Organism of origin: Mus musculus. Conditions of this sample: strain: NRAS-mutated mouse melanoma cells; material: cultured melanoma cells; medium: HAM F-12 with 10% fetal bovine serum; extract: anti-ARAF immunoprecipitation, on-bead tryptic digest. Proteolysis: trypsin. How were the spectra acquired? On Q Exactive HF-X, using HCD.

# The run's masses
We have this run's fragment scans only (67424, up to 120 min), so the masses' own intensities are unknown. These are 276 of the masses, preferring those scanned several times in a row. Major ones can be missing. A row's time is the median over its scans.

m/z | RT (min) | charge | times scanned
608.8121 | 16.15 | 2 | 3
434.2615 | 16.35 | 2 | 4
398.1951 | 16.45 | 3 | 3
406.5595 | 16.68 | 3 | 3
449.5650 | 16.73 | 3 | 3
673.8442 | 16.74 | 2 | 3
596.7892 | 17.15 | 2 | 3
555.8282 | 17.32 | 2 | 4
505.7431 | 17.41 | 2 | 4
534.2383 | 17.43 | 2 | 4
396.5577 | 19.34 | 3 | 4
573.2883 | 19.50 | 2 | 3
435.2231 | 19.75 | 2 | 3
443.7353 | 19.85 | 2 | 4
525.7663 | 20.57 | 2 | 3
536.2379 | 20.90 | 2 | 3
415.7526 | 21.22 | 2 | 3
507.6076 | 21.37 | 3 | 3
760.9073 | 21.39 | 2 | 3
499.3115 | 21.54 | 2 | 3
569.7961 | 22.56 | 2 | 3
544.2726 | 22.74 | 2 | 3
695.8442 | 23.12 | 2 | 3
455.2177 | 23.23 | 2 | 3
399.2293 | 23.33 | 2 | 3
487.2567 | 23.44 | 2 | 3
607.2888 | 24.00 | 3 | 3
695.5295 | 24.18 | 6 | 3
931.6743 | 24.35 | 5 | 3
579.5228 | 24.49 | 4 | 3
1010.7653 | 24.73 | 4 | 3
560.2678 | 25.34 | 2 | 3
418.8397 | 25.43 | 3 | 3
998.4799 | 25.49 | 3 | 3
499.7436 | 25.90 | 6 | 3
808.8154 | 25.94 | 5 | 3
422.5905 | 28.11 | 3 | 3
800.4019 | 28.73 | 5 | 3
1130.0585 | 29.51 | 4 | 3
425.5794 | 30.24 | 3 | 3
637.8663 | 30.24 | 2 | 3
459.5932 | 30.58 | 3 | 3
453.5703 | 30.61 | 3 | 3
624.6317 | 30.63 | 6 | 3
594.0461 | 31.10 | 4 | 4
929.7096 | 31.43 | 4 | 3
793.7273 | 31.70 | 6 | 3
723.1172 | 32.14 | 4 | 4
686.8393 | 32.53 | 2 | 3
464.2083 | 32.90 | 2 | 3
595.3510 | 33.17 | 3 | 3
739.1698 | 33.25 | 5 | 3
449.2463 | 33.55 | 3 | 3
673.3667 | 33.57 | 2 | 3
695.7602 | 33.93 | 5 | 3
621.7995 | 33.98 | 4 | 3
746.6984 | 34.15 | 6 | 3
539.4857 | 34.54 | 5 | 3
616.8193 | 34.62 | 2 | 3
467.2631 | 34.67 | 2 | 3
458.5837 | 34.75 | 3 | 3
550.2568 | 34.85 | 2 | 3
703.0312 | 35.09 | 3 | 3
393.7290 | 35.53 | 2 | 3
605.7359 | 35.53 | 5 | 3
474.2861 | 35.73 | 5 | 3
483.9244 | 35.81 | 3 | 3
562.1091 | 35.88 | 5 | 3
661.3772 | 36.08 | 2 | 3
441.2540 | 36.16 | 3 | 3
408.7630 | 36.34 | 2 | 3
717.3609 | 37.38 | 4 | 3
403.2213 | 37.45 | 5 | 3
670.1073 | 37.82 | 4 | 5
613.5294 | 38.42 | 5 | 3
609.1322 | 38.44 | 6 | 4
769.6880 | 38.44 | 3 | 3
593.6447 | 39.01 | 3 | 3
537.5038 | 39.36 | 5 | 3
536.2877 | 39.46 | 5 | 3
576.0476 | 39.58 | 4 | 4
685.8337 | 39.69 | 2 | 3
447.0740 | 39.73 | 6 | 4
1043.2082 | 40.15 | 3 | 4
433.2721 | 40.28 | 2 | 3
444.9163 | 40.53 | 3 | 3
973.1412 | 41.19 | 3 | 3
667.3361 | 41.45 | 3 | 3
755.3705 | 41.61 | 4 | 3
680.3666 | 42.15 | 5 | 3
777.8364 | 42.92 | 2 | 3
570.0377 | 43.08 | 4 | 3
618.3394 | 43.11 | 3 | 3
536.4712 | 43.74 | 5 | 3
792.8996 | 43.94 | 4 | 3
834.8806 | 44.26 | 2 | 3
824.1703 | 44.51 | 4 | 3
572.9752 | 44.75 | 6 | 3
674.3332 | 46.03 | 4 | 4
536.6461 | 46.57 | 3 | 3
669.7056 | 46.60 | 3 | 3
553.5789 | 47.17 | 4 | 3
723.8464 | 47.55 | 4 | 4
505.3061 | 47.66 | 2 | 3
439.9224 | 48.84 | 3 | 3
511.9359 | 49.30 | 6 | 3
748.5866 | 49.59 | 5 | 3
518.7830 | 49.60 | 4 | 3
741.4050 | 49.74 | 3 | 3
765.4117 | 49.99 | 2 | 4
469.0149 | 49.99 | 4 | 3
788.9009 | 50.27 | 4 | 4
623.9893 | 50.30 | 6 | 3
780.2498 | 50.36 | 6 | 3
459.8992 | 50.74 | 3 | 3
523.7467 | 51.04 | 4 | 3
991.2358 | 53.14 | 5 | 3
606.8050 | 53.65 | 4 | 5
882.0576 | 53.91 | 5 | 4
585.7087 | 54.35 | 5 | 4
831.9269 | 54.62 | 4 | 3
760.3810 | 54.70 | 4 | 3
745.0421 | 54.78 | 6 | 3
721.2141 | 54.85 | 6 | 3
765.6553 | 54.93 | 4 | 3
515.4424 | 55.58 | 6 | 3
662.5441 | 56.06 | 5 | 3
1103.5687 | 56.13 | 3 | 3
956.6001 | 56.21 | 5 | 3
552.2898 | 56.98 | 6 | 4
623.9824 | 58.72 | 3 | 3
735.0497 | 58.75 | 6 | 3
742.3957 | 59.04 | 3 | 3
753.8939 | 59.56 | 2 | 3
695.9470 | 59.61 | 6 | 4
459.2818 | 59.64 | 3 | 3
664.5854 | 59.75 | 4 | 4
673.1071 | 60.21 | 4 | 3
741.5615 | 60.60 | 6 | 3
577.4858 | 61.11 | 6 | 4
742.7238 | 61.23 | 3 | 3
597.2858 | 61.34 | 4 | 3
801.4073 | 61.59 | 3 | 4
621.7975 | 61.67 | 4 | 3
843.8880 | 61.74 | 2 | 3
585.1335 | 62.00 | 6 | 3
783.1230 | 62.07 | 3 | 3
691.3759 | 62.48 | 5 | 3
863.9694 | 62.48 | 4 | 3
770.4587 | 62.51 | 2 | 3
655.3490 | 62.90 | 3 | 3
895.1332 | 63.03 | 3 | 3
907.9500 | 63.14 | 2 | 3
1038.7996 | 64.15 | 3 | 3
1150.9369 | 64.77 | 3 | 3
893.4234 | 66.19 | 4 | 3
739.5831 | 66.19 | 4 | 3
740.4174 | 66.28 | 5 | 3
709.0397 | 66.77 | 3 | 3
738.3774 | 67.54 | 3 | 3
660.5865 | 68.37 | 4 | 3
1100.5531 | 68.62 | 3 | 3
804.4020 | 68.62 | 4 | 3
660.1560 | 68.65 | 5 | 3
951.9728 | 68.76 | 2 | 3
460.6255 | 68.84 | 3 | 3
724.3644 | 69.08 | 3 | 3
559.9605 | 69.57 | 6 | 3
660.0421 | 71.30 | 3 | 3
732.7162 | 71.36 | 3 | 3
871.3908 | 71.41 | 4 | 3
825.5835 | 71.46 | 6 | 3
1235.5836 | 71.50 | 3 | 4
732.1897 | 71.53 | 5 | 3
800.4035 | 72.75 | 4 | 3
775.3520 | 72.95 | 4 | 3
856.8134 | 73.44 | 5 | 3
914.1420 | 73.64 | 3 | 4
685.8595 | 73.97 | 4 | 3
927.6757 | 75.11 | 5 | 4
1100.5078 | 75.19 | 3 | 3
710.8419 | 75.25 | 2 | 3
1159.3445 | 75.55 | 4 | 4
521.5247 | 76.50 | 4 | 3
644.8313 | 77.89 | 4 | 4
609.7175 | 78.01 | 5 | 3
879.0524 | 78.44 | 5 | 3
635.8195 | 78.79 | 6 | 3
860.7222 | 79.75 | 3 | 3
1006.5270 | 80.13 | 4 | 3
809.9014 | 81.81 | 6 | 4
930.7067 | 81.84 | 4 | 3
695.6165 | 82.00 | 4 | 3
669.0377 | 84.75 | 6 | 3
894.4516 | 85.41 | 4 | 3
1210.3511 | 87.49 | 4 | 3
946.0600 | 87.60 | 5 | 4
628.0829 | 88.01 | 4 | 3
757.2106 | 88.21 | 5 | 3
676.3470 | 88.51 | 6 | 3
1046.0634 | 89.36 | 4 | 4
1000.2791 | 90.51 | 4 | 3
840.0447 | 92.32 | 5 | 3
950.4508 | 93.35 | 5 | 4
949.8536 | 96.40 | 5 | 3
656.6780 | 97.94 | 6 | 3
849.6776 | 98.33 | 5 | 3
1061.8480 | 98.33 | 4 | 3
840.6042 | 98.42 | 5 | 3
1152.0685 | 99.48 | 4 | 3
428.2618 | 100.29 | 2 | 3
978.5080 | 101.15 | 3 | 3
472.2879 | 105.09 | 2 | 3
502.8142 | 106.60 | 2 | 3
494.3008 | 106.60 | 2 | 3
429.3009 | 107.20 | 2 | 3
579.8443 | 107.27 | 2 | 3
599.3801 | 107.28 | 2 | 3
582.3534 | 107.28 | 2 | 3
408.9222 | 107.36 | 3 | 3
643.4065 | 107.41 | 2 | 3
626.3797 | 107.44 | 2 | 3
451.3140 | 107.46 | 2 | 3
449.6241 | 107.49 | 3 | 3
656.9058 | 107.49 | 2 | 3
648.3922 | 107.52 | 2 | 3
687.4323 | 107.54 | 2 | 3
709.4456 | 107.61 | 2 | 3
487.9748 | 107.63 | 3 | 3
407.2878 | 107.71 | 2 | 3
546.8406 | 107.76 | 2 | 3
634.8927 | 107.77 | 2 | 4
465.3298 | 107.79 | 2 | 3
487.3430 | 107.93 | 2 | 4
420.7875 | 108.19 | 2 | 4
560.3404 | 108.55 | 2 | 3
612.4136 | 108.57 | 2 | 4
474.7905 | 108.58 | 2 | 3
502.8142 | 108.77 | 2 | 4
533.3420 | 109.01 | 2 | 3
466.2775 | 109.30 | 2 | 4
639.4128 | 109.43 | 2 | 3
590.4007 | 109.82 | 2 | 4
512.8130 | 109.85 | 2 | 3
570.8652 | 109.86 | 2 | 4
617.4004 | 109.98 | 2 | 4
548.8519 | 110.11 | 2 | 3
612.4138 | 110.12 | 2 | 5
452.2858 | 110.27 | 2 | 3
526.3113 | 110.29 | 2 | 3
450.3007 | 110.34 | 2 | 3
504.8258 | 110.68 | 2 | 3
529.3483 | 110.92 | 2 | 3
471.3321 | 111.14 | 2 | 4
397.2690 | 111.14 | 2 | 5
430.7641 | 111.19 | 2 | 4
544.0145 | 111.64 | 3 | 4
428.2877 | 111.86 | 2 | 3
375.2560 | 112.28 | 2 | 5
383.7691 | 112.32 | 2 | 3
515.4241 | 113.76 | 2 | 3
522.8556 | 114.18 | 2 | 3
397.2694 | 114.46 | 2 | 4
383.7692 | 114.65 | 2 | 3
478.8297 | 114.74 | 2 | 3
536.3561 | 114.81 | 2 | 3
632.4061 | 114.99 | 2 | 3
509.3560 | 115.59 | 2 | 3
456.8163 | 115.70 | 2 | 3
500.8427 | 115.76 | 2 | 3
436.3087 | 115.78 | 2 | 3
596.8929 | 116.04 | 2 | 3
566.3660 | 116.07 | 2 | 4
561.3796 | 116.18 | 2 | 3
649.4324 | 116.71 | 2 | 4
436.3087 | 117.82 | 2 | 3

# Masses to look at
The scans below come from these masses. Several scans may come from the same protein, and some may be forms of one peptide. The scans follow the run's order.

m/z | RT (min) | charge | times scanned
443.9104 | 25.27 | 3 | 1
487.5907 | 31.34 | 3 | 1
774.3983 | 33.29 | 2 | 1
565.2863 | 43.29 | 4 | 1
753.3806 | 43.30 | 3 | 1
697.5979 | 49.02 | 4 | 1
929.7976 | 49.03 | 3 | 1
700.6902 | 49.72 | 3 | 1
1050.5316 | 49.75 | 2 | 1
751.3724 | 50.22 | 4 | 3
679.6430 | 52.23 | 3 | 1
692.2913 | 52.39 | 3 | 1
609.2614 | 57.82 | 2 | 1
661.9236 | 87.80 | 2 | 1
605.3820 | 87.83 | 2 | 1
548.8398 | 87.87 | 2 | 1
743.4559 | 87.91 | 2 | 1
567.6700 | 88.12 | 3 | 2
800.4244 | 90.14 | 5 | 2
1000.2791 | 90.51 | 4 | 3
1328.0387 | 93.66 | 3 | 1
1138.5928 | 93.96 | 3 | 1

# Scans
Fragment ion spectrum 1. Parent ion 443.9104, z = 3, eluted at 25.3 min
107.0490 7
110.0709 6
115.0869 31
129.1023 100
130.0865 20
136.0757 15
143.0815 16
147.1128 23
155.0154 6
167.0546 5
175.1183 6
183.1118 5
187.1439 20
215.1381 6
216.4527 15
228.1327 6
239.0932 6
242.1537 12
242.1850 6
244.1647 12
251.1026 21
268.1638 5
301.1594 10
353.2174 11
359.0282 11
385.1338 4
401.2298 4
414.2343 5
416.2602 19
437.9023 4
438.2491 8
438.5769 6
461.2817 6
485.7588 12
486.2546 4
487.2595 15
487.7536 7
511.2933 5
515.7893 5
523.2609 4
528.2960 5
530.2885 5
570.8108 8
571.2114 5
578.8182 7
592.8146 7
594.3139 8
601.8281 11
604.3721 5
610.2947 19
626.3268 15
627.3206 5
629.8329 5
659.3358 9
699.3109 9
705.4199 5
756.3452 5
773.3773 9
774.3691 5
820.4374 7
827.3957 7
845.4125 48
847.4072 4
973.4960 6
Potential peptides:
#1 AATIKPGDDWKK (very strong)
Peak annotations: 115.09 a2, 129.10 y1-H2O, 130.09 y1-NH3, 143.08 b2, 147.11 y1, 385.13 internal PGDD, 437.90 parent-H2O+++, 461.28 y3, 487.26 y8++, 571.21 internal PGDDW, 594.31 y10++, 629.83 y11++, 827.40 y7-H2O, 845.41 y7, 973.50 y8

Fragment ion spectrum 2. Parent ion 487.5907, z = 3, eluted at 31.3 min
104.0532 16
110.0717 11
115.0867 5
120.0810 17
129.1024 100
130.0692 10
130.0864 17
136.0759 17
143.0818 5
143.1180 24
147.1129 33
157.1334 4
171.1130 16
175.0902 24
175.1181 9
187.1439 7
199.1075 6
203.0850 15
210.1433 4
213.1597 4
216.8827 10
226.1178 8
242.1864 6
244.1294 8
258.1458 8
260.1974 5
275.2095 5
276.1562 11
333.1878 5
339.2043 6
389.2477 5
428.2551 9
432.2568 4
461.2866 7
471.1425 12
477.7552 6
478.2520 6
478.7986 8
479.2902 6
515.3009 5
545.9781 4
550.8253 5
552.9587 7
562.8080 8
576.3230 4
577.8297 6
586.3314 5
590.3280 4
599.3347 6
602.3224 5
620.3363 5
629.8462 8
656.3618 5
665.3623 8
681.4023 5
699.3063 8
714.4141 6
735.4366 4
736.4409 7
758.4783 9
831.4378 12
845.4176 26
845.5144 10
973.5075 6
Against scan 1, the neutral mass is about 131.04 Da heavier. The peaks in common include that scan's y1, y3, y7, y8 and y11++.
Potential peptides:
#1 MAATIKPGDDWKK (very strong)
Peak annotations: 104.05 M immonium, 129.10 y1-H2O, 130.09 y1-NH3, 147.11 y1, 175.09 a2, 203.09 b2, 226.12 internal AAT-H2O, 244.13 internal AAT, 275.21 y2, 461.29 y3, 478.25 y8-H2O++, 629.85 y11++, 656.36 y12-H2O++, 665.36 y12++, 699.31 internal PGDDWK, 845.42 y7, 973.51 y8

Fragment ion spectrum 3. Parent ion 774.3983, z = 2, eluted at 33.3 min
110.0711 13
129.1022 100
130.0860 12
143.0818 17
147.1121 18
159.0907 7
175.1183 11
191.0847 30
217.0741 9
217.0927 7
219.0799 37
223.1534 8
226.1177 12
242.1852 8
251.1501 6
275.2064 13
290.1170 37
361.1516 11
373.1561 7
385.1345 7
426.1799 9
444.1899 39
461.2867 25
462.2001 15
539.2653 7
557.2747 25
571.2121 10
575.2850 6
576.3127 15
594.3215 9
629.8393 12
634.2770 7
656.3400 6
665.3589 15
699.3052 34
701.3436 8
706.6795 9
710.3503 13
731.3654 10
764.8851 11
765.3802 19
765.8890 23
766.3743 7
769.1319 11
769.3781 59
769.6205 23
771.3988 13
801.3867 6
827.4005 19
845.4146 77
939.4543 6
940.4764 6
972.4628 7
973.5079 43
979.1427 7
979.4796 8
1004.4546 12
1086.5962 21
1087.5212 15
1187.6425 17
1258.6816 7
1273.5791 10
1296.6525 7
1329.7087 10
Against scan 2, this peptide measures about 87.03 Da heavier. Shared peaks include that scan's y1, y2, y3, y7, y8, y11++ and y12++. Moved by the same mass: scan 2's b2 to 290.12 (b3 here).
Potential peptides:
#1 SMAATIKPGDDWKK (very strong)
Peak annotations: 129.10 y1-H2O, 130.09 y1-NH3, 143.08 internal AA, 147.11 y1, 159.09 W immonium, 191.08 a2, 219.08 b2, 242.19 internal IK, 275.21 y2, 290.12 b3, 361.15 b4, 385.13 internal PGDD, 444.19 b5-H2O, 461.29 y3, 462.20 b5, 557.27 b6-H2O, 571.21 internal PGDDW, 575.29 b6, 576.31 y4, 594.32 y10++, 629.84 y11++, 665.36 y12++, 699.31 internal PGDDWK, 701.34 b13++, 765.38 parent-H2O++, 765.89 parent-NH3++, 827.40 y7-H2O, 845.41 y7, 972.46 b10, 973.51 y8, 1086.60 y9, 1087.52 b11, 1187.64 y10, 1258.68 y11, 1273.58 b12, 1329.71 y12

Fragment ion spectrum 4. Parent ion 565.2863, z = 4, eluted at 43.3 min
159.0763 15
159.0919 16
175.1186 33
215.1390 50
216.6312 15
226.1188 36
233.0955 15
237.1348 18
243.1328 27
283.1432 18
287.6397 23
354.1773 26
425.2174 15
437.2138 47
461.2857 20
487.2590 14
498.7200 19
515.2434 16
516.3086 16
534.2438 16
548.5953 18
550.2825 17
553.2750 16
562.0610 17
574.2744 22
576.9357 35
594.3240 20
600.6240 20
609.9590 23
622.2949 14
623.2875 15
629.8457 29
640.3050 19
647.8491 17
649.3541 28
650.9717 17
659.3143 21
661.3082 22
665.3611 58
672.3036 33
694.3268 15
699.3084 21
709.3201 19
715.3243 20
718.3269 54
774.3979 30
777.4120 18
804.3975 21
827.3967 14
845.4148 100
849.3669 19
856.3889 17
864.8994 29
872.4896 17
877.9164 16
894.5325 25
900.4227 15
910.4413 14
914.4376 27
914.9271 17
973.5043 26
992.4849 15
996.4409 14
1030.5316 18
Compared with scan 3, the neutral mass is about 710.33 Da heavier. Shared peaks include scan 3's y3, y7, y8, y10++, y11++ and y12++.
Potential peptides:
#1 GTPQQAQSMAATIKPGDDWKK (strong)
Peak annotations: 159.08 b2, 159.09 W immonium, 354.18 internal PQQ, 425.22 internal PQQA, 461.29 y3, 487.26 y8++, 553.28 internal PQQAQ, 594.32 y10++, 629.85 y11++, 640.31 internal PQQAQS, 665.36 y12++, 699.31 internal PGDDWK, 774.40 y14++, 827.40 y7-H2O, 845.41 y7, 973.50 y8

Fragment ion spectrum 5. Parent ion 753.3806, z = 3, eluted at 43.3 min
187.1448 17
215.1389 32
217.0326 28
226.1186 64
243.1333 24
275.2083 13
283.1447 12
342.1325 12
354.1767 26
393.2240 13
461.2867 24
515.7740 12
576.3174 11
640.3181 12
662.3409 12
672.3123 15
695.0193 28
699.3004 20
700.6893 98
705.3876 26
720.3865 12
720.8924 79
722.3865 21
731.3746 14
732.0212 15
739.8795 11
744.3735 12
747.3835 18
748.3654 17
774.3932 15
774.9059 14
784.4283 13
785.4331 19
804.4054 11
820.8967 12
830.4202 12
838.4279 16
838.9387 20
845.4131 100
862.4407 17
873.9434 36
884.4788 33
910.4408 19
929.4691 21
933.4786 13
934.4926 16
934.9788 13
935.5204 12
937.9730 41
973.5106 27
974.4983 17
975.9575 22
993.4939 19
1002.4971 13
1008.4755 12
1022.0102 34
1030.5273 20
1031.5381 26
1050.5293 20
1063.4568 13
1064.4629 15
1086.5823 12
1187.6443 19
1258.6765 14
The same neutral mass as scan 4, in a different charge state and at about the same time. The peaks in common include that scan's y3, y7, y8 and y14++.
Potential peptides:
#1 GTPQQAQSMAATIKPGDDWKK (very strong)
Peak annotations: 275.21 y2, 354.18 internal PQQ, 461.29 y3, 576.32 y4, 700.69 y19+++, 747.38 parent-H2O+++, 748.37 y6, 774.39 y14++, 838.43 y15++, 845.41 y7, 873.94 y16++, 929.47 y17-NH3++, 937.97 y17++, 973.51 y8, 993.49 y18-NH3++, 1050.53 y19++, 1086.58 y9, 1187.64 y10, 1258.68 y11

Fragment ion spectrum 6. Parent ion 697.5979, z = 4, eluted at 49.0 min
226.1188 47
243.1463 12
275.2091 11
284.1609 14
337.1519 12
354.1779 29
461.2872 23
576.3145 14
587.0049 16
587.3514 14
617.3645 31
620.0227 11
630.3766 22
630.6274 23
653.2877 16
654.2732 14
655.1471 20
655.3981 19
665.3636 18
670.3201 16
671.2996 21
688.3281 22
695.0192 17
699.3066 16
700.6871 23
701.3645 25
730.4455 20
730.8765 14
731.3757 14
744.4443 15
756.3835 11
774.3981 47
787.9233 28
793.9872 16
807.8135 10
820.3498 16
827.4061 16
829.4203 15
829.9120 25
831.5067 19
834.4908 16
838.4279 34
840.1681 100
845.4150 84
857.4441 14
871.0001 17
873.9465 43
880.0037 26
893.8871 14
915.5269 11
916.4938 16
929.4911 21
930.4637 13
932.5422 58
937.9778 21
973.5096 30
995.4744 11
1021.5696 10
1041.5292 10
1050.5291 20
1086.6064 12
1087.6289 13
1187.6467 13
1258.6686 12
Against scan 5, this peptide measures about 529.24 Da heavier. Recurring here: that scan's y10, y11, y14++, y15++, y16++, y17++, y19++ and y19+++.
Potential peptides:
#1 STINNGTPQQAQSMAATIKPGDDWKK (very strong)
Peak annotations: 226.12 internal PQ, 275.21 y2, 284.16 b3-H2O, 354.18 internal PQQ, 461.29 y3, 576.31 y4, 665.36 y12++, 670.32 b7-H2O, 671.30 b7-NH3, 688.33 b7, 699.31 internal PGDDWK, 700.69 y19+++, 730.88 y13++, 731.38 y13++ 13C, 774.40 y14++, 827.41 y7-H2O, 829.42 y23+++, 829.91 y15-NH3++, 838.43 y15++, 845.42 y7, 873.95 y16++, 937.98 y17++, 973.51 y8, 1041.53 y19-H2O++, 1050.53 y19++, 1086.61 y9, 1187.65 y10, 1258.67 y11

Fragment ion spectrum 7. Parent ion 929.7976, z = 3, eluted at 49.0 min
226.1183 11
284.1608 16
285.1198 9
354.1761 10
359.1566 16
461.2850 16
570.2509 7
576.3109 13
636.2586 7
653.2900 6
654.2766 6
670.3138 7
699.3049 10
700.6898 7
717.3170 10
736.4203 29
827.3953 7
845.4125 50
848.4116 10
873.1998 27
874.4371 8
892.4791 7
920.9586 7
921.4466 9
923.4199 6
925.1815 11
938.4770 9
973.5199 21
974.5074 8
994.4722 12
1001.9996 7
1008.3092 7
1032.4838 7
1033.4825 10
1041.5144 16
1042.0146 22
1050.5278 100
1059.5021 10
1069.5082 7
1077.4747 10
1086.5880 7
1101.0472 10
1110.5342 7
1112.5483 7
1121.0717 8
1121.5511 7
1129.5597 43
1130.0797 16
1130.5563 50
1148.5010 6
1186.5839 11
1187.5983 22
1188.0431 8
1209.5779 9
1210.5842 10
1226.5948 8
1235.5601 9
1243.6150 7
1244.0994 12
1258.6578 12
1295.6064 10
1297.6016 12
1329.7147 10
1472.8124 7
The same neutral mass as scan 6, at another charge and at about the same time. Shared peaks include that scan's y3, y4, y7, y8, y9, y11 and y19++.
Potential peptides:
#1 STINNGTPQQAQSMAATIKPGDDWKK (very strong)
Peak annotations: 226.12 internal PQ, 284.16 b3-H2O, 354.18 internal PQQ, 461.29 y3, 570.25 b6-NH3, 576.31 y4, 670.31 b7-H2O, 699.30 internal PGDDWK, 827.40 y7-H2O, 845.41 y7, 973.52 y8, 1002.00 y18++, 1042.01 y19-NH3++, 1050.53 y19++, 1086.59 y9, 1101.05 y20++, 1129.56 y21++, 1186.58 y22++, 1243.62 y23++, 1258.66 y11, 1329.71 y12

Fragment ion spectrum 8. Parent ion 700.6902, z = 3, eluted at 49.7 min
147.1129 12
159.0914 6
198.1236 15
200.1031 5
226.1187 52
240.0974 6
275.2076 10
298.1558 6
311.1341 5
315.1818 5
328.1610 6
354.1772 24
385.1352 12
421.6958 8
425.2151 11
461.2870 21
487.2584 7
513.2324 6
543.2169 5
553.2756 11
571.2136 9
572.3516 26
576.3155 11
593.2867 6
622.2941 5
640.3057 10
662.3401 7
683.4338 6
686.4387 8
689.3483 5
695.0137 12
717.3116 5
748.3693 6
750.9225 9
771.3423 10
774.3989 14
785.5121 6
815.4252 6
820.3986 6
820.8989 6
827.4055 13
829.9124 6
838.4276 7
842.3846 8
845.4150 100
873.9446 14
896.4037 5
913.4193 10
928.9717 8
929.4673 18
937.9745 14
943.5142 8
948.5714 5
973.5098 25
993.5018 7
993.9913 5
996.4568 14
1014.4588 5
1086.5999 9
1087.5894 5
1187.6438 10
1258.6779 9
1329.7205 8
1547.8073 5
Compared with scan 4, the neutral mass is about 158.07 Da lighter. The peaks in common include that scan's y3, y7, y8, y8++ and y14++.
Potential peptides:
#1 PQQAQSMAATIKPGDDWKK (very strong)
Peak annotations: 147.11 y1, 159.09 W immonium, 198.12 a2, 200.10 internal QA, 226.12 b2, 275.21 y2, 315.18 internal WK, 328.16 internal QQA, 354.18 b3, 385.14 internal PGDD, 425.22 b4, 461.29 y3, 487.26 y8++, 553.28 b5, 571.21 internal PGDDW, 576.32 y4, 622.29 b6-H2O, 640.31 b6, 695.01 parent-NH3+++, 748.37 y6, 771.34 b7, 774.40 y14++, 820.40 b16++, 820.90 b16++ 13C, 827.41 y7-H2O, 829.91 y15-NH3++, 838.43 y15++, 842.38 b8, 845.42 y7, 873.94 y16++, 913.42 b9, 928.97 y17-H2O++, 929.47 y17-NH3++, 937.97 y17++, 973.51 y8, 996.46 b10-H2O, 1014.46 b10, 1086.60 y9, 1187.64 y10, 1258.68 y11, 1329.72 y12

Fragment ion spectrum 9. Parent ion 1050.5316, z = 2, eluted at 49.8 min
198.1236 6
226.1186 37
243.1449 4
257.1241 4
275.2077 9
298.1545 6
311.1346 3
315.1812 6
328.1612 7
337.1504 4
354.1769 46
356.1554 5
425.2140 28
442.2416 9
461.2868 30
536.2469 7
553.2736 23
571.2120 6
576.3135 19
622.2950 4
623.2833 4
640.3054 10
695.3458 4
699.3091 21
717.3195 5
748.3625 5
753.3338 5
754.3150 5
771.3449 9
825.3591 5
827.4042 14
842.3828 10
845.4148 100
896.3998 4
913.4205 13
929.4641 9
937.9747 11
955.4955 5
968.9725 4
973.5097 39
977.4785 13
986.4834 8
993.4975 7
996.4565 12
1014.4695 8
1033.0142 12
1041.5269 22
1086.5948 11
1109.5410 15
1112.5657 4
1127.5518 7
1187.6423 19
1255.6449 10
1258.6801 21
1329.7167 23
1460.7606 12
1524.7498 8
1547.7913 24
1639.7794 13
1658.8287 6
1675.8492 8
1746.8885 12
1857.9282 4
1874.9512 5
The same neutral mass as scan 8, in a different charge state and at about the same time. The peaks in common include scan 8's y6, y7, y8, y9, y10, y11, y12 and y17++.
Potential peptides:
#1 PQQAQSMAATIKPGDDWKK (very strong)
Peak annotations: 198.12 a2, 226.12 b2, 257.12 internal QQ, 275.21 y2, 315.18 internal WK, 328.16 internal QQA, 337.15 b3-NH3, 354.18 b3, 425.21 b4, 461.29 y3, 536.25 b5-NH3, 553.27 b5, 571.21 internal PGDDW, 576.31 y4, 622.30 b6-H2O, 623.28 b6-NH3, 640.31 b6, 699.31 internal PGDDWK, 748.36 y6, 753.33 b7-H2O, 754.32 b7-NH3, 771.34 b7, 825.36 b8-NH3, 827.40 y7-H2O, 842.38 b8, 845.41 y7, 896.40 b9-NH3, 913.42 b9, 929.46 y17-NH3++, 937.97 y17++, 955.50 y8-H2O, 968.97 b18-NH3++, 973.51 y8, 977.48 b18++, 993.50 y18-NH3++, 996.46 b10-H2O, 1014.47 b10, 1041.53 parent-H2O++, 1086.59 y9, 1109.54 b11-H2O, 1127.55 b11, 1187.64 y10, 1255.64 b12, 1258.68 y11, 1329.72 y12, 1460.76 y13, 1524.75 b15, 1547.79 y14, 1639.78 b16, 1658.83 y15-NH3, 1675.85 y15, 1746.89 y16, 1857.93 y17-NH3, 1874.95 y17

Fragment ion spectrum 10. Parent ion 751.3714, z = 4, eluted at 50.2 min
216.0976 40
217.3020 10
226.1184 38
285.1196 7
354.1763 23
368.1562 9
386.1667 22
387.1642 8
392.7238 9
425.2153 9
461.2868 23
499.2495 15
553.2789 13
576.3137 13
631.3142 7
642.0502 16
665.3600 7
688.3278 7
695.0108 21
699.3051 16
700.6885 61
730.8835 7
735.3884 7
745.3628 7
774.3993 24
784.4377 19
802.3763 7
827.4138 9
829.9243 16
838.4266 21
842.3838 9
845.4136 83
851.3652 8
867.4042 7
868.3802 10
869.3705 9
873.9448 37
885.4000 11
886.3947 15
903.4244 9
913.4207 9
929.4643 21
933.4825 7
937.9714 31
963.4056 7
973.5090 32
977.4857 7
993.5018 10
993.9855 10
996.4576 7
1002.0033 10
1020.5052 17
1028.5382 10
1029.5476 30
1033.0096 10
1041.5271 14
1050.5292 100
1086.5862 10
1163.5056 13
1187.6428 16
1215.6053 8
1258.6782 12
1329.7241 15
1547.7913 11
Against scan 7, the neutral mass is about 215.09 Da heavier. Recurring here: scan 7's y4, y7, y8, y9, y11, y12, y18++ and y19++.
Potential peptides:
#1 NTSTINNGTPQQAQSMAATIKPGDDWKK (very strong)
Peak annotations: 216.10 b2, 226.12 internal PQ, 285.12 b3-H2O, 354.18 internal PQQ, 386.17 b4-H2O, 387.16 internal NNGT, 425.22 internal PQQA, 461.29 y3, 499.25 b5-H2O, 576.31 y4, 665.36 y12++, 699.31 internal PGDDWK, 700.69 y19+++, 730.88 y13++, 774.40 y14++, 838.43 y15++, 845.41 y7, 873.94 y16++, 885.40 b9-H2O, 886.39 b9-NH3, 903.42 b9, 929.46 y17-NH3++, 937.97 y17++, 973.51 y8, 1002.00 y18++, 1041.53 y19-H2O++, 1050.53 y19++, 1086.59 y9, 1187.64 y10, 1258.68 y11, 1329.72 y12, 1547.79 y14

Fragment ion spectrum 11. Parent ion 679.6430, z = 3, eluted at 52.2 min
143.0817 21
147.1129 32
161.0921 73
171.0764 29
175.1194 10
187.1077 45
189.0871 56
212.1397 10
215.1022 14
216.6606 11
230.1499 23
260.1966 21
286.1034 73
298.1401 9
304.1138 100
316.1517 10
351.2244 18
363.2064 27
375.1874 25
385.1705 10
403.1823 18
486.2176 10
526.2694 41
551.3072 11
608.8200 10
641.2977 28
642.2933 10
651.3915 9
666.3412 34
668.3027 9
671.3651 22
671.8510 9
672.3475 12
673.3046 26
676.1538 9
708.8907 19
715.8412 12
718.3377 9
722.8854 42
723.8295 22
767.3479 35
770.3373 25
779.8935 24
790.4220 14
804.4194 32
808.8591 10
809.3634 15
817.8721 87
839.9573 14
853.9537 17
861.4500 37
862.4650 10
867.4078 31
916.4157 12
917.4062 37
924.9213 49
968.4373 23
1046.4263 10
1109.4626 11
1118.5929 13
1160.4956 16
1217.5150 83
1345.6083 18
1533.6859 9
Potential peptides:
#1 TSDVTSTKGNEFEDYCLK (very strong)
Peak annotations: 147.11 y1, 161.09 a2, 171.08 b2-H2O, 187.11 internal DV-CO, 189.09 b2, 212.14 internal TK-H2O, 215.10 internal DV, 230.15 internal TK, 260.20 y2, 286.10 b3-H2O, 298.14 internal DVT-H2O, 304.11 b3, 316.15 internal DVT, 363.21 y3, 375.19 a4, 385.17 b4-H2O, 403.18 b4, 486.22 b5-H2O, 526.27 y4, 641.30 y5, 673.30 y11++, 723.83 y12++, 767.35 y13++, 770.34 y6, 808.86 y14-H2O++, 809.36 y14-NH3++, 817.87 y14++, 867.41 y15++, 917.41 y7, 924.92 y16++, 968.44 y17++, 1160.50 y9, 1217.52 y10, 1345.61 y11, 1533.69 y13

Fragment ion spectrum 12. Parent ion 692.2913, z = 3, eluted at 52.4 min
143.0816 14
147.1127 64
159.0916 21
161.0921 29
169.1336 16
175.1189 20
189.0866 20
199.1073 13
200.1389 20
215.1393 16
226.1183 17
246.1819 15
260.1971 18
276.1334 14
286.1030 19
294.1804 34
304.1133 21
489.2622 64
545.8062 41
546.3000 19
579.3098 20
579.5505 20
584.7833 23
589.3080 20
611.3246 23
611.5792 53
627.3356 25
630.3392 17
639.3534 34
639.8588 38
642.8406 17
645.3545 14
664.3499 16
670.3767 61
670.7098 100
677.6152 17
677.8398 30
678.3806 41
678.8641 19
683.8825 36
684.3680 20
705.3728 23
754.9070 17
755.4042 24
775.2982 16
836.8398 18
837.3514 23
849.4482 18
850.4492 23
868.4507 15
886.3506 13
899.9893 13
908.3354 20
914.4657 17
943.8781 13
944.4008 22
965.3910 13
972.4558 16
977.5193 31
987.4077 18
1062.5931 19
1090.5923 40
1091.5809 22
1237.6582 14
Potential peptides:
#1 TSDVTSTKGNEFEDYCLK with a calcium ion in place of two protons (+37.947 Da); the site is not settled (weak)
Peak annotations: 147.11 y1, 161.09 a2, 189.09 b2, 260.20 y2, 286.10 b3-H2O, 304.11 b3, 775.30 b14++, 836.84 y14++, 908.34 b16++, 987.41 y17++

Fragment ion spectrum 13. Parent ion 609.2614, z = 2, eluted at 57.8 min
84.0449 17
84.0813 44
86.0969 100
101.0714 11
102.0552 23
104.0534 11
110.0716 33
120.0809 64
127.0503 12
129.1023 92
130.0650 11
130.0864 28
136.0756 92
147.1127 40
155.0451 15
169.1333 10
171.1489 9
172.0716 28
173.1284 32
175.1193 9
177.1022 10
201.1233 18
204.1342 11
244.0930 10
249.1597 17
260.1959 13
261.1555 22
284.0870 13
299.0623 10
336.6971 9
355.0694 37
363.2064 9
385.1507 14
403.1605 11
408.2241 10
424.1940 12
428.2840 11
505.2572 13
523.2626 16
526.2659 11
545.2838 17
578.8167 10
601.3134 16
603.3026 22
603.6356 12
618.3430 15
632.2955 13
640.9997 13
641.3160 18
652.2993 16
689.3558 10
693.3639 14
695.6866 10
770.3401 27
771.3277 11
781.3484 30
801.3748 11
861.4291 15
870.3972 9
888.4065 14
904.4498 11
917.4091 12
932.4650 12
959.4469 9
Against scan 11, this peptide measures about 819.40 Da lighter. Shared peaks include that scan's y1, y2, y3, y4, y6 and y7.
Potential peptides:
#1 GNEFEDYCLK (very strong)
Peak annotations: 84.04 E-H2O immonium, 84.08 K-NH3 immonium, 86.10 L/I immonium, 102.06 E immonium, 120.08 F immonium, 129.10 y1-H2O, 130.09 y1-NH3, 136.08 Y immonium, 147.11 y1, 155.05 b2-NH3, 172.07 b2, 260.20 y2, 284.09 b3-NH3, 363.21 y3, 526.27 y4, 770.34 y6, 917.41 y7
Probably co-isolated: HSQAVEELADQLEQTK [z=3] - 424.19 b4, 523.26 b5, 618.34 y5, 781.35 b7, 861.43 y7, 932.47 y8

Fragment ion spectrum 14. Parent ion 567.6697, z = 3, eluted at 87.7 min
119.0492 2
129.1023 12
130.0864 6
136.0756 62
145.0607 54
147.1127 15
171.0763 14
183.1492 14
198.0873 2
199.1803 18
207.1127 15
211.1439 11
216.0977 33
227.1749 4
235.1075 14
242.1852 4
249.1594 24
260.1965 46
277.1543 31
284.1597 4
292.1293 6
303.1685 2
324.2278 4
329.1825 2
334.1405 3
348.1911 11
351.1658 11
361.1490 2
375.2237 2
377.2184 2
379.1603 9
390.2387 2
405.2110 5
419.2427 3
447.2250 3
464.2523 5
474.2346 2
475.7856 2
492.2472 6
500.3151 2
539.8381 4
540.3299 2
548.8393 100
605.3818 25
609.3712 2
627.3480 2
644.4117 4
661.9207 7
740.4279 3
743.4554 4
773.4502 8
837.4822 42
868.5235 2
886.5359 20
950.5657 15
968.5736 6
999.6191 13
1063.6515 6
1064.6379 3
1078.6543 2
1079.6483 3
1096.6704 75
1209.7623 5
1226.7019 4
Potential peptides:
#1 SGAYLIPLLERLDLK (very strong)
Peak annotations: 129.10 y1-H2O, 130.09 y1-NH3, 136.08 Y immonium, 145.06 b2, 147.11 y1, 183.15 internal IP-CO, 198.09 b3-H2O, 199.18 internal LI-CO, 207.11 internal AY-CO, 211.14 internal IP, 216.10 b3, 227.17 internal LI, 235.11 internal AY, 242.19 y2-H2O, 249.16 internal YL-CO, 260.20 y2, 277.15 internal YL, 292.13 internal GAY, 324.23 internal LIP, 348.19 internal AYL, 351.17 a4, 361.15 b4-H2O, 375.22 y3, 379.16 b4, 390.24 internal YLI, 405.21 internal GAYL, 464.25 a5, 474.23 b5-H2O, 492.25 b5, 500.32 y8++, 539.84 y9-H2O++, 540.33 y9-NH3++, 548.84 y9++, 605.38 y10++, 609.37 internal PLLER, 644.41 y5, 661.92 y11++, 743.46 y12++, 773.45 y6, 868.52 y7-H2O, 886.54 y7, 999.62 y8, 1078.65 y9-H2O, 1079.65 y9-NH3, 1096.67 y9, 1209.76 y10

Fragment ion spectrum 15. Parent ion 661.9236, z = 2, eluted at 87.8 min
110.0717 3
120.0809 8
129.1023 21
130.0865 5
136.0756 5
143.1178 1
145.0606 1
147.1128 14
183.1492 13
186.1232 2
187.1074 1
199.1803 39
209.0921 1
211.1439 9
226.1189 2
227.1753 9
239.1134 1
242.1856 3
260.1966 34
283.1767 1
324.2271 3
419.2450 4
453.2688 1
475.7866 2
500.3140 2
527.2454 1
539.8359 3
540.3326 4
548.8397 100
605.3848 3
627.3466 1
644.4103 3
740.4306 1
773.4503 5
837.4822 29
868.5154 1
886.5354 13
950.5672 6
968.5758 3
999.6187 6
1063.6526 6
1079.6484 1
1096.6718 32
Relative to scan 14, the neutral mass is about 378.15 Da lighter. Shared peaks include scan 14's y5, y6, y7, y8, y8++, y9, y9++ and y10++.
Potential peptides:
#1 LIPLLERLDLK (strong)
Peak annotations: 129.10 y1-H2O, 130.09 y1-NH3, 147.11 y1, 183.15 internal IP-CO, 199.18 a2, 211.14 internal IP, 227.18 b2, 242.19 y2-H2O, 260.20 y2, 324.23 b3, 453.27 internal PLLE, 500.31 y8++, 539.84 y9-H2O++, 540.33 y9-H2O++ 13C, 548.84 y9++, 605.38 y10++, 644.41 y5, 773.45 y6, 886.54 y7, 999.62 y8, 1063.65 b9, 1079.65 y9-NH3, 1096.67 y9

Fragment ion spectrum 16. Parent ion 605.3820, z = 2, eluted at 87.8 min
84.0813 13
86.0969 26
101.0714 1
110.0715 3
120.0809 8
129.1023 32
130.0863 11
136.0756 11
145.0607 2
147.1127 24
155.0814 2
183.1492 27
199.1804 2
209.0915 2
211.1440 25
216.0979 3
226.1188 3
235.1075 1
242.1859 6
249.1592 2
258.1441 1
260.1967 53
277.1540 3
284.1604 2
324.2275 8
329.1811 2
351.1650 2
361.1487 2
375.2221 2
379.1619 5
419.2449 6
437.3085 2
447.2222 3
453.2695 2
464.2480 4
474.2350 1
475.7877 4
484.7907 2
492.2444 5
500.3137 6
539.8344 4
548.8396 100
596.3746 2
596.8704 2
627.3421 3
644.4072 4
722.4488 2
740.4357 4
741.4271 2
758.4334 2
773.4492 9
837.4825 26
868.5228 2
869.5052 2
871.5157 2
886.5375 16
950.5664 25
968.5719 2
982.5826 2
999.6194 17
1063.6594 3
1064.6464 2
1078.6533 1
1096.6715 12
Against scan 15, the neutral mass is about 113.08 Da lighter. Recurring here: that scan's y2, y5, y6, y7, y8, y8++, y9 and y9++. Shifted by that mass: that scan's b3 to 211.14 (b2 here), b9 to 950.57 (b8 here).
Potential peptides:
#1 IPLLERLDLK (very strong)
Peak annotations: 84.08 K-NH3 immonium, 86.10 L/I immonium, 129.10 y1-H2O, 130.09 y1-NH3, 147.11 y1, 183.15 a2, 211.14 b2, 242.19 y2-H2O, 260.20 y2, 324.23 b3, 375.22 y3, 437.31 b4, 453.27 internal PLLE, 475.79 b8++, 500.31 y8++, 539.83 y9-H2O++, 548.84 y9++, 596.37 parent-H2O++, 596.87 parent-NH3++, 644.41 y5, 722.45 b6, 773.45 y6, 868.52 y7-H2O, 869.51 y7-NH3, 886.54 y7, 950.57 b8, 999.62 y8, 1063.66 b9, 1078.65 y9-H2O, 1096.67 y9

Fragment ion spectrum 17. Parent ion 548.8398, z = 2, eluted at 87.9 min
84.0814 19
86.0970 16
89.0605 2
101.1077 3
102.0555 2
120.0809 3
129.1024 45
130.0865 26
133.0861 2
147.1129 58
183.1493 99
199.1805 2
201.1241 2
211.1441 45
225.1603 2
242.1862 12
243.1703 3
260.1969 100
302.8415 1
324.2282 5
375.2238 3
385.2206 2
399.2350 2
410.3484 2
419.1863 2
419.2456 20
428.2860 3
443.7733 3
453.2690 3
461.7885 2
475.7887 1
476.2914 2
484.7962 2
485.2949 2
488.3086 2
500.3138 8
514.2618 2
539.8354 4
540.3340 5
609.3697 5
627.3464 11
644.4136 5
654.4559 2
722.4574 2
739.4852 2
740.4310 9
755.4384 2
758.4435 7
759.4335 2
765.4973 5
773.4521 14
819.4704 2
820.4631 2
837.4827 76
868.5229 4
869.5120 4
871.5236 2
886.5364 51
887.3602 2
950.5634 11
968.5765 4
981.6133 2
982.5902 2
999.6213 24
Compared with scan 16, this peptide measures about 113.08 Da lighter. The peaks in common include scan 16's y1, y2, y3, y5, y6, y7, y8 and y8++. Shifted by that mass, divided by the ion's charge: that scan's b3 to 211.14 (b2 here), b4 to 324.23 (b3 here), b6 to 609.37 (b5 here), b8 to 837.48 (b7 here), b8++ to 419.25 (b7++ here).
Potential peptides:
#1 PLLERLDLK (very strong)
Peak annotations: 84.08 K-NH3 immonium, 86.10 L/I immonium, 101.11 K immonium, 102.06 E immonium, 129.10 y1-H2O, 130.09 y1-NH3, 147.11 y1, 183.15 a2, 211.14 b2, 242.19 y2-H2O, 243.17 y2-NH3, 260.20 y2, 324.23 b3, 375.22 y3, 385.22 internal RLD, 399.24 internal LER, 419.25 b7++, 443.77 y7++, 453.27 b4, 475.79 b8++, 488.31 y4, 500.31 y8++, 514.26 internal ERLD, 539.84 parent-H2O++, 540.33 parent-H2O++ 13C, 609.37 b5, 644.41 y5, 722.46 b6, 755.44 y6-H2O, 773.45 y6, 819.47 b7-H2O, 820.46 b7-NH3, 837.48 b7, 868.52 y7-H2O, 869.51 y7-NH3, 886.54 y7, 950.56 b8, 981.61 y8-H2O, 982.59 y8-NH3, 999.62 y8

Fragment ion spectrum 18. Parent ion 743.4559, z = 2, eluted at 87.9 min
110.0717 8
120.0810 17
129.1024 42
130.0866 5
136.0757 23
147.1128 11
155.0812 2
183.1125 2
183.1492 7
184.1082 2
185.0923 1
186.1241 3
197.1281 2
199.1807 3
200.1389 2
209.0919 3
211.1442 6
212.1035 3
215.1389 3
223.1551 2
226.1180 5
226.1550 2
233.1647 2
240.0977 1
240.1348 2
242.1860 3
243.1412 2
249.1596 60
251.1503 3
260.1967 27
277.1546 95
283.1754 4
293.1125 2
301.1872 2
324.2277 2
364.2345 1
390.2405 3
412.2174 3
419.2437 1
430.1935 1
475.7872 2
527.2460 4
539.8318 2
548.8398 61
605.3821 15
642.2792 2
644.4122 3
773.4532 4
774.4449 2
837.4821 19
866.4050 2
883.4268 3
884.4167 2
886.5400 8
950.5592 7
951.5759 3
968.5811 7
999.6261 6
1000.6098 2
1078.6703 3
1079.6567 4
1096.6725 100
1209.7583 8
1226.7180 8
Relative to scan 15, the neutral mass is about 163.06 Da heavier. Recurring here: that scan's y2, y5, y6, y7, y8, y9, y9++ and y10++. Shifted by that mass: scan 15's b2 to 390.24 (b3 here), b9 to 1226.72 (b10 here).
Potential peptides:
#1 YLIPLLERLDLK (very strong)
Peak annotations: 129.10 y1-H2O, 130.09 y1-NH3, 136.08 Y immonium, 147.11 y1, 183.15 internal IP-CO, 211.14 internal IP, 242.19 y2-H2O, 249.16 a2, 260.20 y2, 277.15 b2, 324.23 internal LIP, 390.24 b3, 539.83 y9-H2O++, 548.84 y9++, 605.38 y10++, 644.41 y5, 773.45 y6, 886.54 y7, 999.63 y8, 1078.67 y9-H2O, 1079.66 y9-NH3, 1096.67 y9, 1209.76 y10, 1226.72 b10

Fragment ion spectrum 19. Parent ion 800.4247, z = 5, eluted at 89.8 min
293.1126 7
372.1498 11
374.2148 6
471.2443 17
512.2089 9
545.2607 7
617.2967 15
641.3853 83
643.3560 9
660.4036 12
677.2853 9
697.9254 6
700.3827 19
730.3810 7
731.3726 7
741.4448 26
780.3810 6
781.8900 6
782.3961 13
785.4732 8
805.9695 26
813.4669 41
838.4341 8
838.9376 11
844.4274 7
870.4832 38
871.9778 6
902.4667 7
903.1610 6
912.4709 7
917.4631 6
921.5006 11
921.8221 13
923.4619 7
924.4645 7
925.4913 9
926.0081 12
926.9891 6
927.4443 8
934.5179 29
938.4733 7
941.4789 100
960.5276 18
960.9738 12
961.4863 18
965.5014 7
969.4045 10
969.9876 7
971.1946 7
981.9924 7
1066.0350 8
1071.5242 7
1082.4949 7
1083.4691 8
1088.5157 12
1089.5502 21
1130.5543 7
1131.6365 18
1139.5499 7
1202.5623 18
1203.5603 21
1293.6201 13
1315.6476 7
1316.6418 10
Potential peptides:
#1 RELLMGIFEM[+15.9949]GWEKPSPIQEESIPIALSGRDILAR (strong)
Peak annotations: 641.39 y12++, 643.36 b5, 697.93 y13++, 700.38 b6, 741.44 y14++, 785.47 a7, 805.97 y15++, 813.47 b7, 870.48 y16++, 917.46 b15++, 921.50 y25+++, 926.01 y17-NH3++, 934.52 y17++, 960.53 b8, 960.97 b16++, 1066.04 b18++, 1131.64 y21++, 1293.62 b11

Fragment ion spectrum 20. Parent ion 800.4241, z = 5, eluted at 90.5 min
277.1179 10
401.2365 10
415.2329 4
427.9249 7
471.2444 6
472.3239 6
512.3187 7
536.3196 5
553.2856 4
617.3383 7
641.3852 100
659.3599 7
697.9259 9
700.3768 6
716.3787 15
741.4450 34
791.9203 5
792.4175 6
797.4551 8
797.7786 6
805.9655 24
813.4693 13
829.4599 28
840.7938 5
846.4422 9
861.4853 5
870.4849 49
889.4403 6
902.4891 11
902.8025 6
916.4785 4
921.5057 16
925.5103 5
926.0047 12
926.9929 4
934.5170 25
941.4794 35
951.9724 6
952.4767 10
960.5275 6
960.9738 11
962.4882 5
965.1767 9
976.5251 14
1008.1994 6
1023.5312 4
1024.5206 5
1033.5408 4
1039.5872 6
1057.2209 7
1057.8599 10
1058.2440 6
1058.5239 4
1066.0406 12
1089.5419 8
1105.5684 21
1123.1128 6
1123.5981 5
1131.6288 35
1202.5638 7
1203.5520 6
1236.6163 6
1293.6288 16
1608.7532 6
The same precursor as scan 19. A modification may sit on another residue here, which would move the fragments between the two sites. The peaks in common include scan 19's y12++, y13++, y14++, y15++, y16++, y17++, y21++ and y25+++.
Potential peptides:
#1 RELLM[+15.9949]GIFEMGWEKPSPIQEESIPIALSGRDILAR (very strong)
Peak annotations: 277.12 internal FE, 415.23 b7++, 427.92 y12+++, 472.32 y4, 512.32 b4, 536.32 y10++, 553.29 b9++, 641.39 y12++, 659.36 b5, 697.93 y13++, 716.38 b6, 741.45 y14++, 797.46 y22+++, 805.97 y15++, 829.46 b7, 861.49 y16-H2O++, 870.48 y16++, 902.49 y24+++, 921.51 y25+++, 925.51 y17-H2O++, 926.00 y17-NH3++, 934.52 y17++, 951.97 b16-H2O++, 952.48 b16-H2O++ 13C, 960.97 b16++, 965.18 y26+++, 976.53 b8, 1008.20 y27+++, 1039.59 y19++, 1057.22 y28+++, 1066.04 b18++, 1105.57 b9, 1123.11 y21-NH3++, 1131.63 y21++, 1236.62 b10, 1293.63 b11, 1608.75 b13

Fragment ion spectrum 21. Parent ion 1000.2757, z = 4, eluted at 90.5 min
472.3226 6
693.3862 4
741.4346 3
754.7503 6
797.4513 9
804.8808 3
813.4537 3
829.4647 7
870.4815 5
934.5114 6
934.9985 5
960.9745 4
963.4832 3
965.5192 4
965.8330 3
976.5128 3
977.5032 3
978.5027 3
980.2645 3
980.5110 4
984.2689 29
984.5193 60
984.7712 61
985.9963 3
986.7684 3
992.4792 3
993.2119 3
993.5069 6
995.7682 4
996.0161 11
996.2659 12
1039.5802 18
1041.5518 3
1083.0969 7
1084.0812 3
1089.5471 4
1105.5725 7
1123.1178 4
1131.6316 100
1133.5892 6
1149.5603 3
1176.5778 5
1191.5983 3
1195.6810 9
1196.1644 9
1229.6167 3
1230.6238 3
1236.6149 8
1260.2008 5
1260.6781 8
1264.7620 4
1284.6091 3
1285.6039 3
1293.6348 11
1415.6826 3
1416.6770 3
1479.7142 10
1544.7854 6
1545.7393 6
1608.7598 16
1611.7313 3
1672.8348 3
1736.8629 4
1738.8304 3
The same neutral mass as scan 20, in a different charge state and at about the same time. The peaks in common include that scan's b16++, y4, y14++, y16++, y17++, y19++, y21++ and y22+++.
Potential peptides:
#1 RELLM[+15.9949]GIFEMGWEKPSPIQEESIPIALSGRDILAR (strong)
Peak annotations: 472.32 y4, 693.39 y19+++, 741.43 y14++, 754.75 y21+++, 797.45 y22+++, 804.88 b13++, 829.46 b7, 870.48 y16++, 934.51 y17++, 960.97 b16++, 976.51 b8, 995.77 parent-H2O++++, 996.02 parent-NH3++++, 996.27 parent-NH3++++ 13C, 1039.58 y19++, 1083.10 y20++, 1105.57 b9, 1123.12 y21-NH3++, 1131.63 y21++, 1195.68 y22++, 1236.61 b10, 1260.20 y23++, 1264.76 y12-NH3, 1293.63 b11, 1479.71 b12, 1608.76 b13, 1736.86 b14

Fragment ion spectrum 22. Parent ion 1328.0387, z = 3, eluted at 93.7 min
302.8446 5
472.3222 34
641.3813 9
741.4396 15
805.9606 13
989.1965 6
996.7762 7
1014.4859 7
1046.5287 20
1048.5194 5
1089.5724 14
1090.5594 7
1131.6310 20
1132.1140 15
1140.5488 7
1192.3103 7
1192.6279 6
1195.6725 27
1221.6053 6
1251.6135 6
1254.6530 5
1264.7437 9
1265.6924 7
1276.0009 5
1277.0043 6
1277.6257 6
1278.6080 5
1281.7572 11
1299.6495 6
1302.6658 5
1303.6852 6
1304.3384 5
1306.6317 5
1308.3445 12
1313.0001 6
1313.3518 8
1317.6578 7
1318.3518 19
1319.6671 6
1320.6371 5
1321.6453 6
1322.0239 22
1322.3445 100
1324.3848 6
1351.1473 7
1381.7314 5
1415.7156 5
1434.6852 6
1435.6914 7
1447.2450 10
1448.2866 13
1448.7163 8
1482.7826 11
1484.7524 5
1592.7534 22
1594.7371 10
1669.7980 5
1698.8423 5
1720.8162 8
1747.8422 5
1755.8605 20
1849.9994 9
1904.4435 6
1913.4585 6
Compared with scan 21, the neutral mass is about 15.98 Da lighter. Recurring here: scan 21's y4, y14++, y21++ and y22++. Moved by the same mass: that scan's b9 to 1089.57, b13 to 1592.75.
Potential peptides:
#1 RELLMGIFEMGWEKPSPIQEESIPIALSGRDILAR (strong)
Peak annotations: 472.32 y4, 641.38 y12++, 741.44 y14++, 805.96 y15++, 1089.57 b9, 1131.63 y21++, 1195.67 y22++, 1264.74 y12-NH3, 1276.00 y34+++, 1277.63 b11, 1281.76 y12, 1322.02 parent-H2O+++, 1322.34 parent-NH3+++, 1351.15 b23++, 1381.73 y25++, 1447.25 y26++, 1592.75 b13, 1720.82 b14, 1755.86 b31++, 1850.00 y17-H2O, 1913.46 y34++

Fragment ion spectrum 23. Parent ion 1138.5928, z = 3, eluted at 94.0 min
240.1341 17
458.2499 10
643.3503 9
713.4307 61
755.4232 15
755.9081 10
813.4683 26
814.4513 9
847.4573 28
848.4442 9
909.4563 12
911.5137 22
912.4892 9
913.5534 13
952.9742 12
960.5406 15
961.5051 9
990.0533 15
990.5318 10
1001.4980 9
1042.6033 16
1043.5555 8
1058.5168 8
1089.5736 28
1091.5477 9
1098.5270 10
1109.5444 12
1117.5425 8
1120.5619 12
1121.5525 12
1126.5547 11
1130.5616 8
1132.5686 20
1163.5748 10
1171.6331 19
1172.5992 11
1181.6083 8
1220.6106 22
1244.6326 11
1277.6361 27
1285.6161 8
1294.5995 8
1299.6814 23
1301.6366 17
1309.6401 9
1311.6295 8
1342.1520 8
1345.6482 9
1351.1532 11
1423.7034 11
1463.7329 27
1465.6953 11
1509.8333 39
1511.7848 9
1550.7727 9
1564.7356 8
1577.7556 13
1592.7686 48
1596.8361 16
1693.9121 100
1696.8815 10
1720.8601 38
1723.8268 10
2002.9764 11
Against scan 22, the neutral mass is about 568.34 Da lighter. The peaks in common include that scan's b9, b11, b13 and b23++. Moved by the same mass, divided by the ion's charge: that scan's y12 to 713.43 (y7 here), y21++ to 847.46 (y16++ here), y22++ to 911.51 (y17++ here).
Potential peptides:
#1 RELLMGIFEMGWEKPSPIQEESIPIALSGR (very strong)
Peak annotations: 643.35 b5, 713.43 y7, 755.42 y14++, 813.47 b7, 847.46 y16++, 909.46 b15++, 911.51 y17++, 913.55 y9, 952.97 b16++, 960.54 b8, 1001.50 b17++, 1042.60 y10, 1089.57 b9, 1132.57 parent-H2O+++, 1171.63 y11, 1220.61 b10, 1277.64 b11, 1285.62 b22-H2O++, 1299.68 y12, 1342.15 b23-H2O++, 1351.15 b23++, 1463.73 b12, 1509.83 y14, 1592.77 b13, 1596.84 y15, 1693.91 y16, 1720.86 b14

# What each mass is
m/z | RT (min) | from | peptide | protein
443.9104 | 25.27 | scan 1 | AATIKPGDDWKK | Ddx6
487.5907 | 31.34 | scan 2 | MAATIKPGDDWKK | Ddx6
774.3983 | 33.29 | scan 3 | SMAATIKPGDDWKK | Ddx6
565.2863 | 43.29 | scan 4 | GTPQQAQSMAATIKPGDDWKK | Ddx6
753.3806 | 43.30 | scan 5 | GTPQQAQSMAATIKPGDDWKK | Ddx6
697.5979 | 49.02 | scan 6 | STINNGTPQQAQSMAATIKPGDDWKK | Ddx6
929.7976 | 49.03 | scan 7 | STINNGTPQQAQSMAATIKPGDDWKK | Ddx6
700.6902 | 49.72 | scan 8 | PQQAQSMAATIKPGDDWKK | Ddx6
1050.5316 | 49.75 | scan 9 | PQQAQSMAATIKPGDDWKK | Ddx6
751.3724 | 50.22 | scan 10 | NTSTINNGTPQQAQSMAATIKPGDDWKK | Ddx6
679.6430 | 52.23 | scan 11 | TSDVTSTKGNEFEDYCLK | Ddx6
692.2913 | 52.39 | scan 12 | TSDVTSTKGNEFEDYCLK plus a calcium ion in place of two protons (+37.947 Da), site not determined (only a guess) | Ddx6, if the peptide is right
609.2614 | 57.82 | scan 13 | GNEFEDYCLK | Ddx6
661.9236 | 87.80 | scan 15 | LIPLLERLDLK | Ddx6
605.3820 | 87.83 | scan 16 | IPLLERLDLK | Ddx6
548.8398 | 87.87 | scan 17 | PLLERLDLK | Ddx6
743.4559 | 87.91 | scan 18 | YLIPLLERLDLK | Ddx6
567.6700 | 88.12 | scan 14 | SGAYLIPLLERLDLK | Ddx6
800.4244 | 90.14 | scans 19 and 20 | RELLM[+15.9949]GIFEMGWEKPSPIQEESIPIALSGRDILAR | Ddx6
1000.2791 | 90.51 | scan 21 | RELLM[+15.9949]GIFEMGWEKPSPIQEESIPIALSGRDILAR | Ddx6
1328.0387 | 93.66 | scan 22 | RELLMGIFEMGWEKPSPIQEESIPIALSGRDILAR | Ddx6
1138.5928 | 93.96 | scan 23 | RELLMGIFEMGWEKPSPIQEESIPIALSGR | Ddx6

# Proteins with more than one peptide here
- Scans 1, 2, 3, 4, 5, 6, 7, 8, 9, 10, 11, 13, 14, 15, 16, 17, 18, 19, 20, 21, 22 and 23: 16 peptides of Probable ATP-dependent RNA helicase DDX6 (Ddx6, P54823). These scans cover residues 47-74, 87-139 and 147-161 of its 483 residues. Scan 12 may belong here too.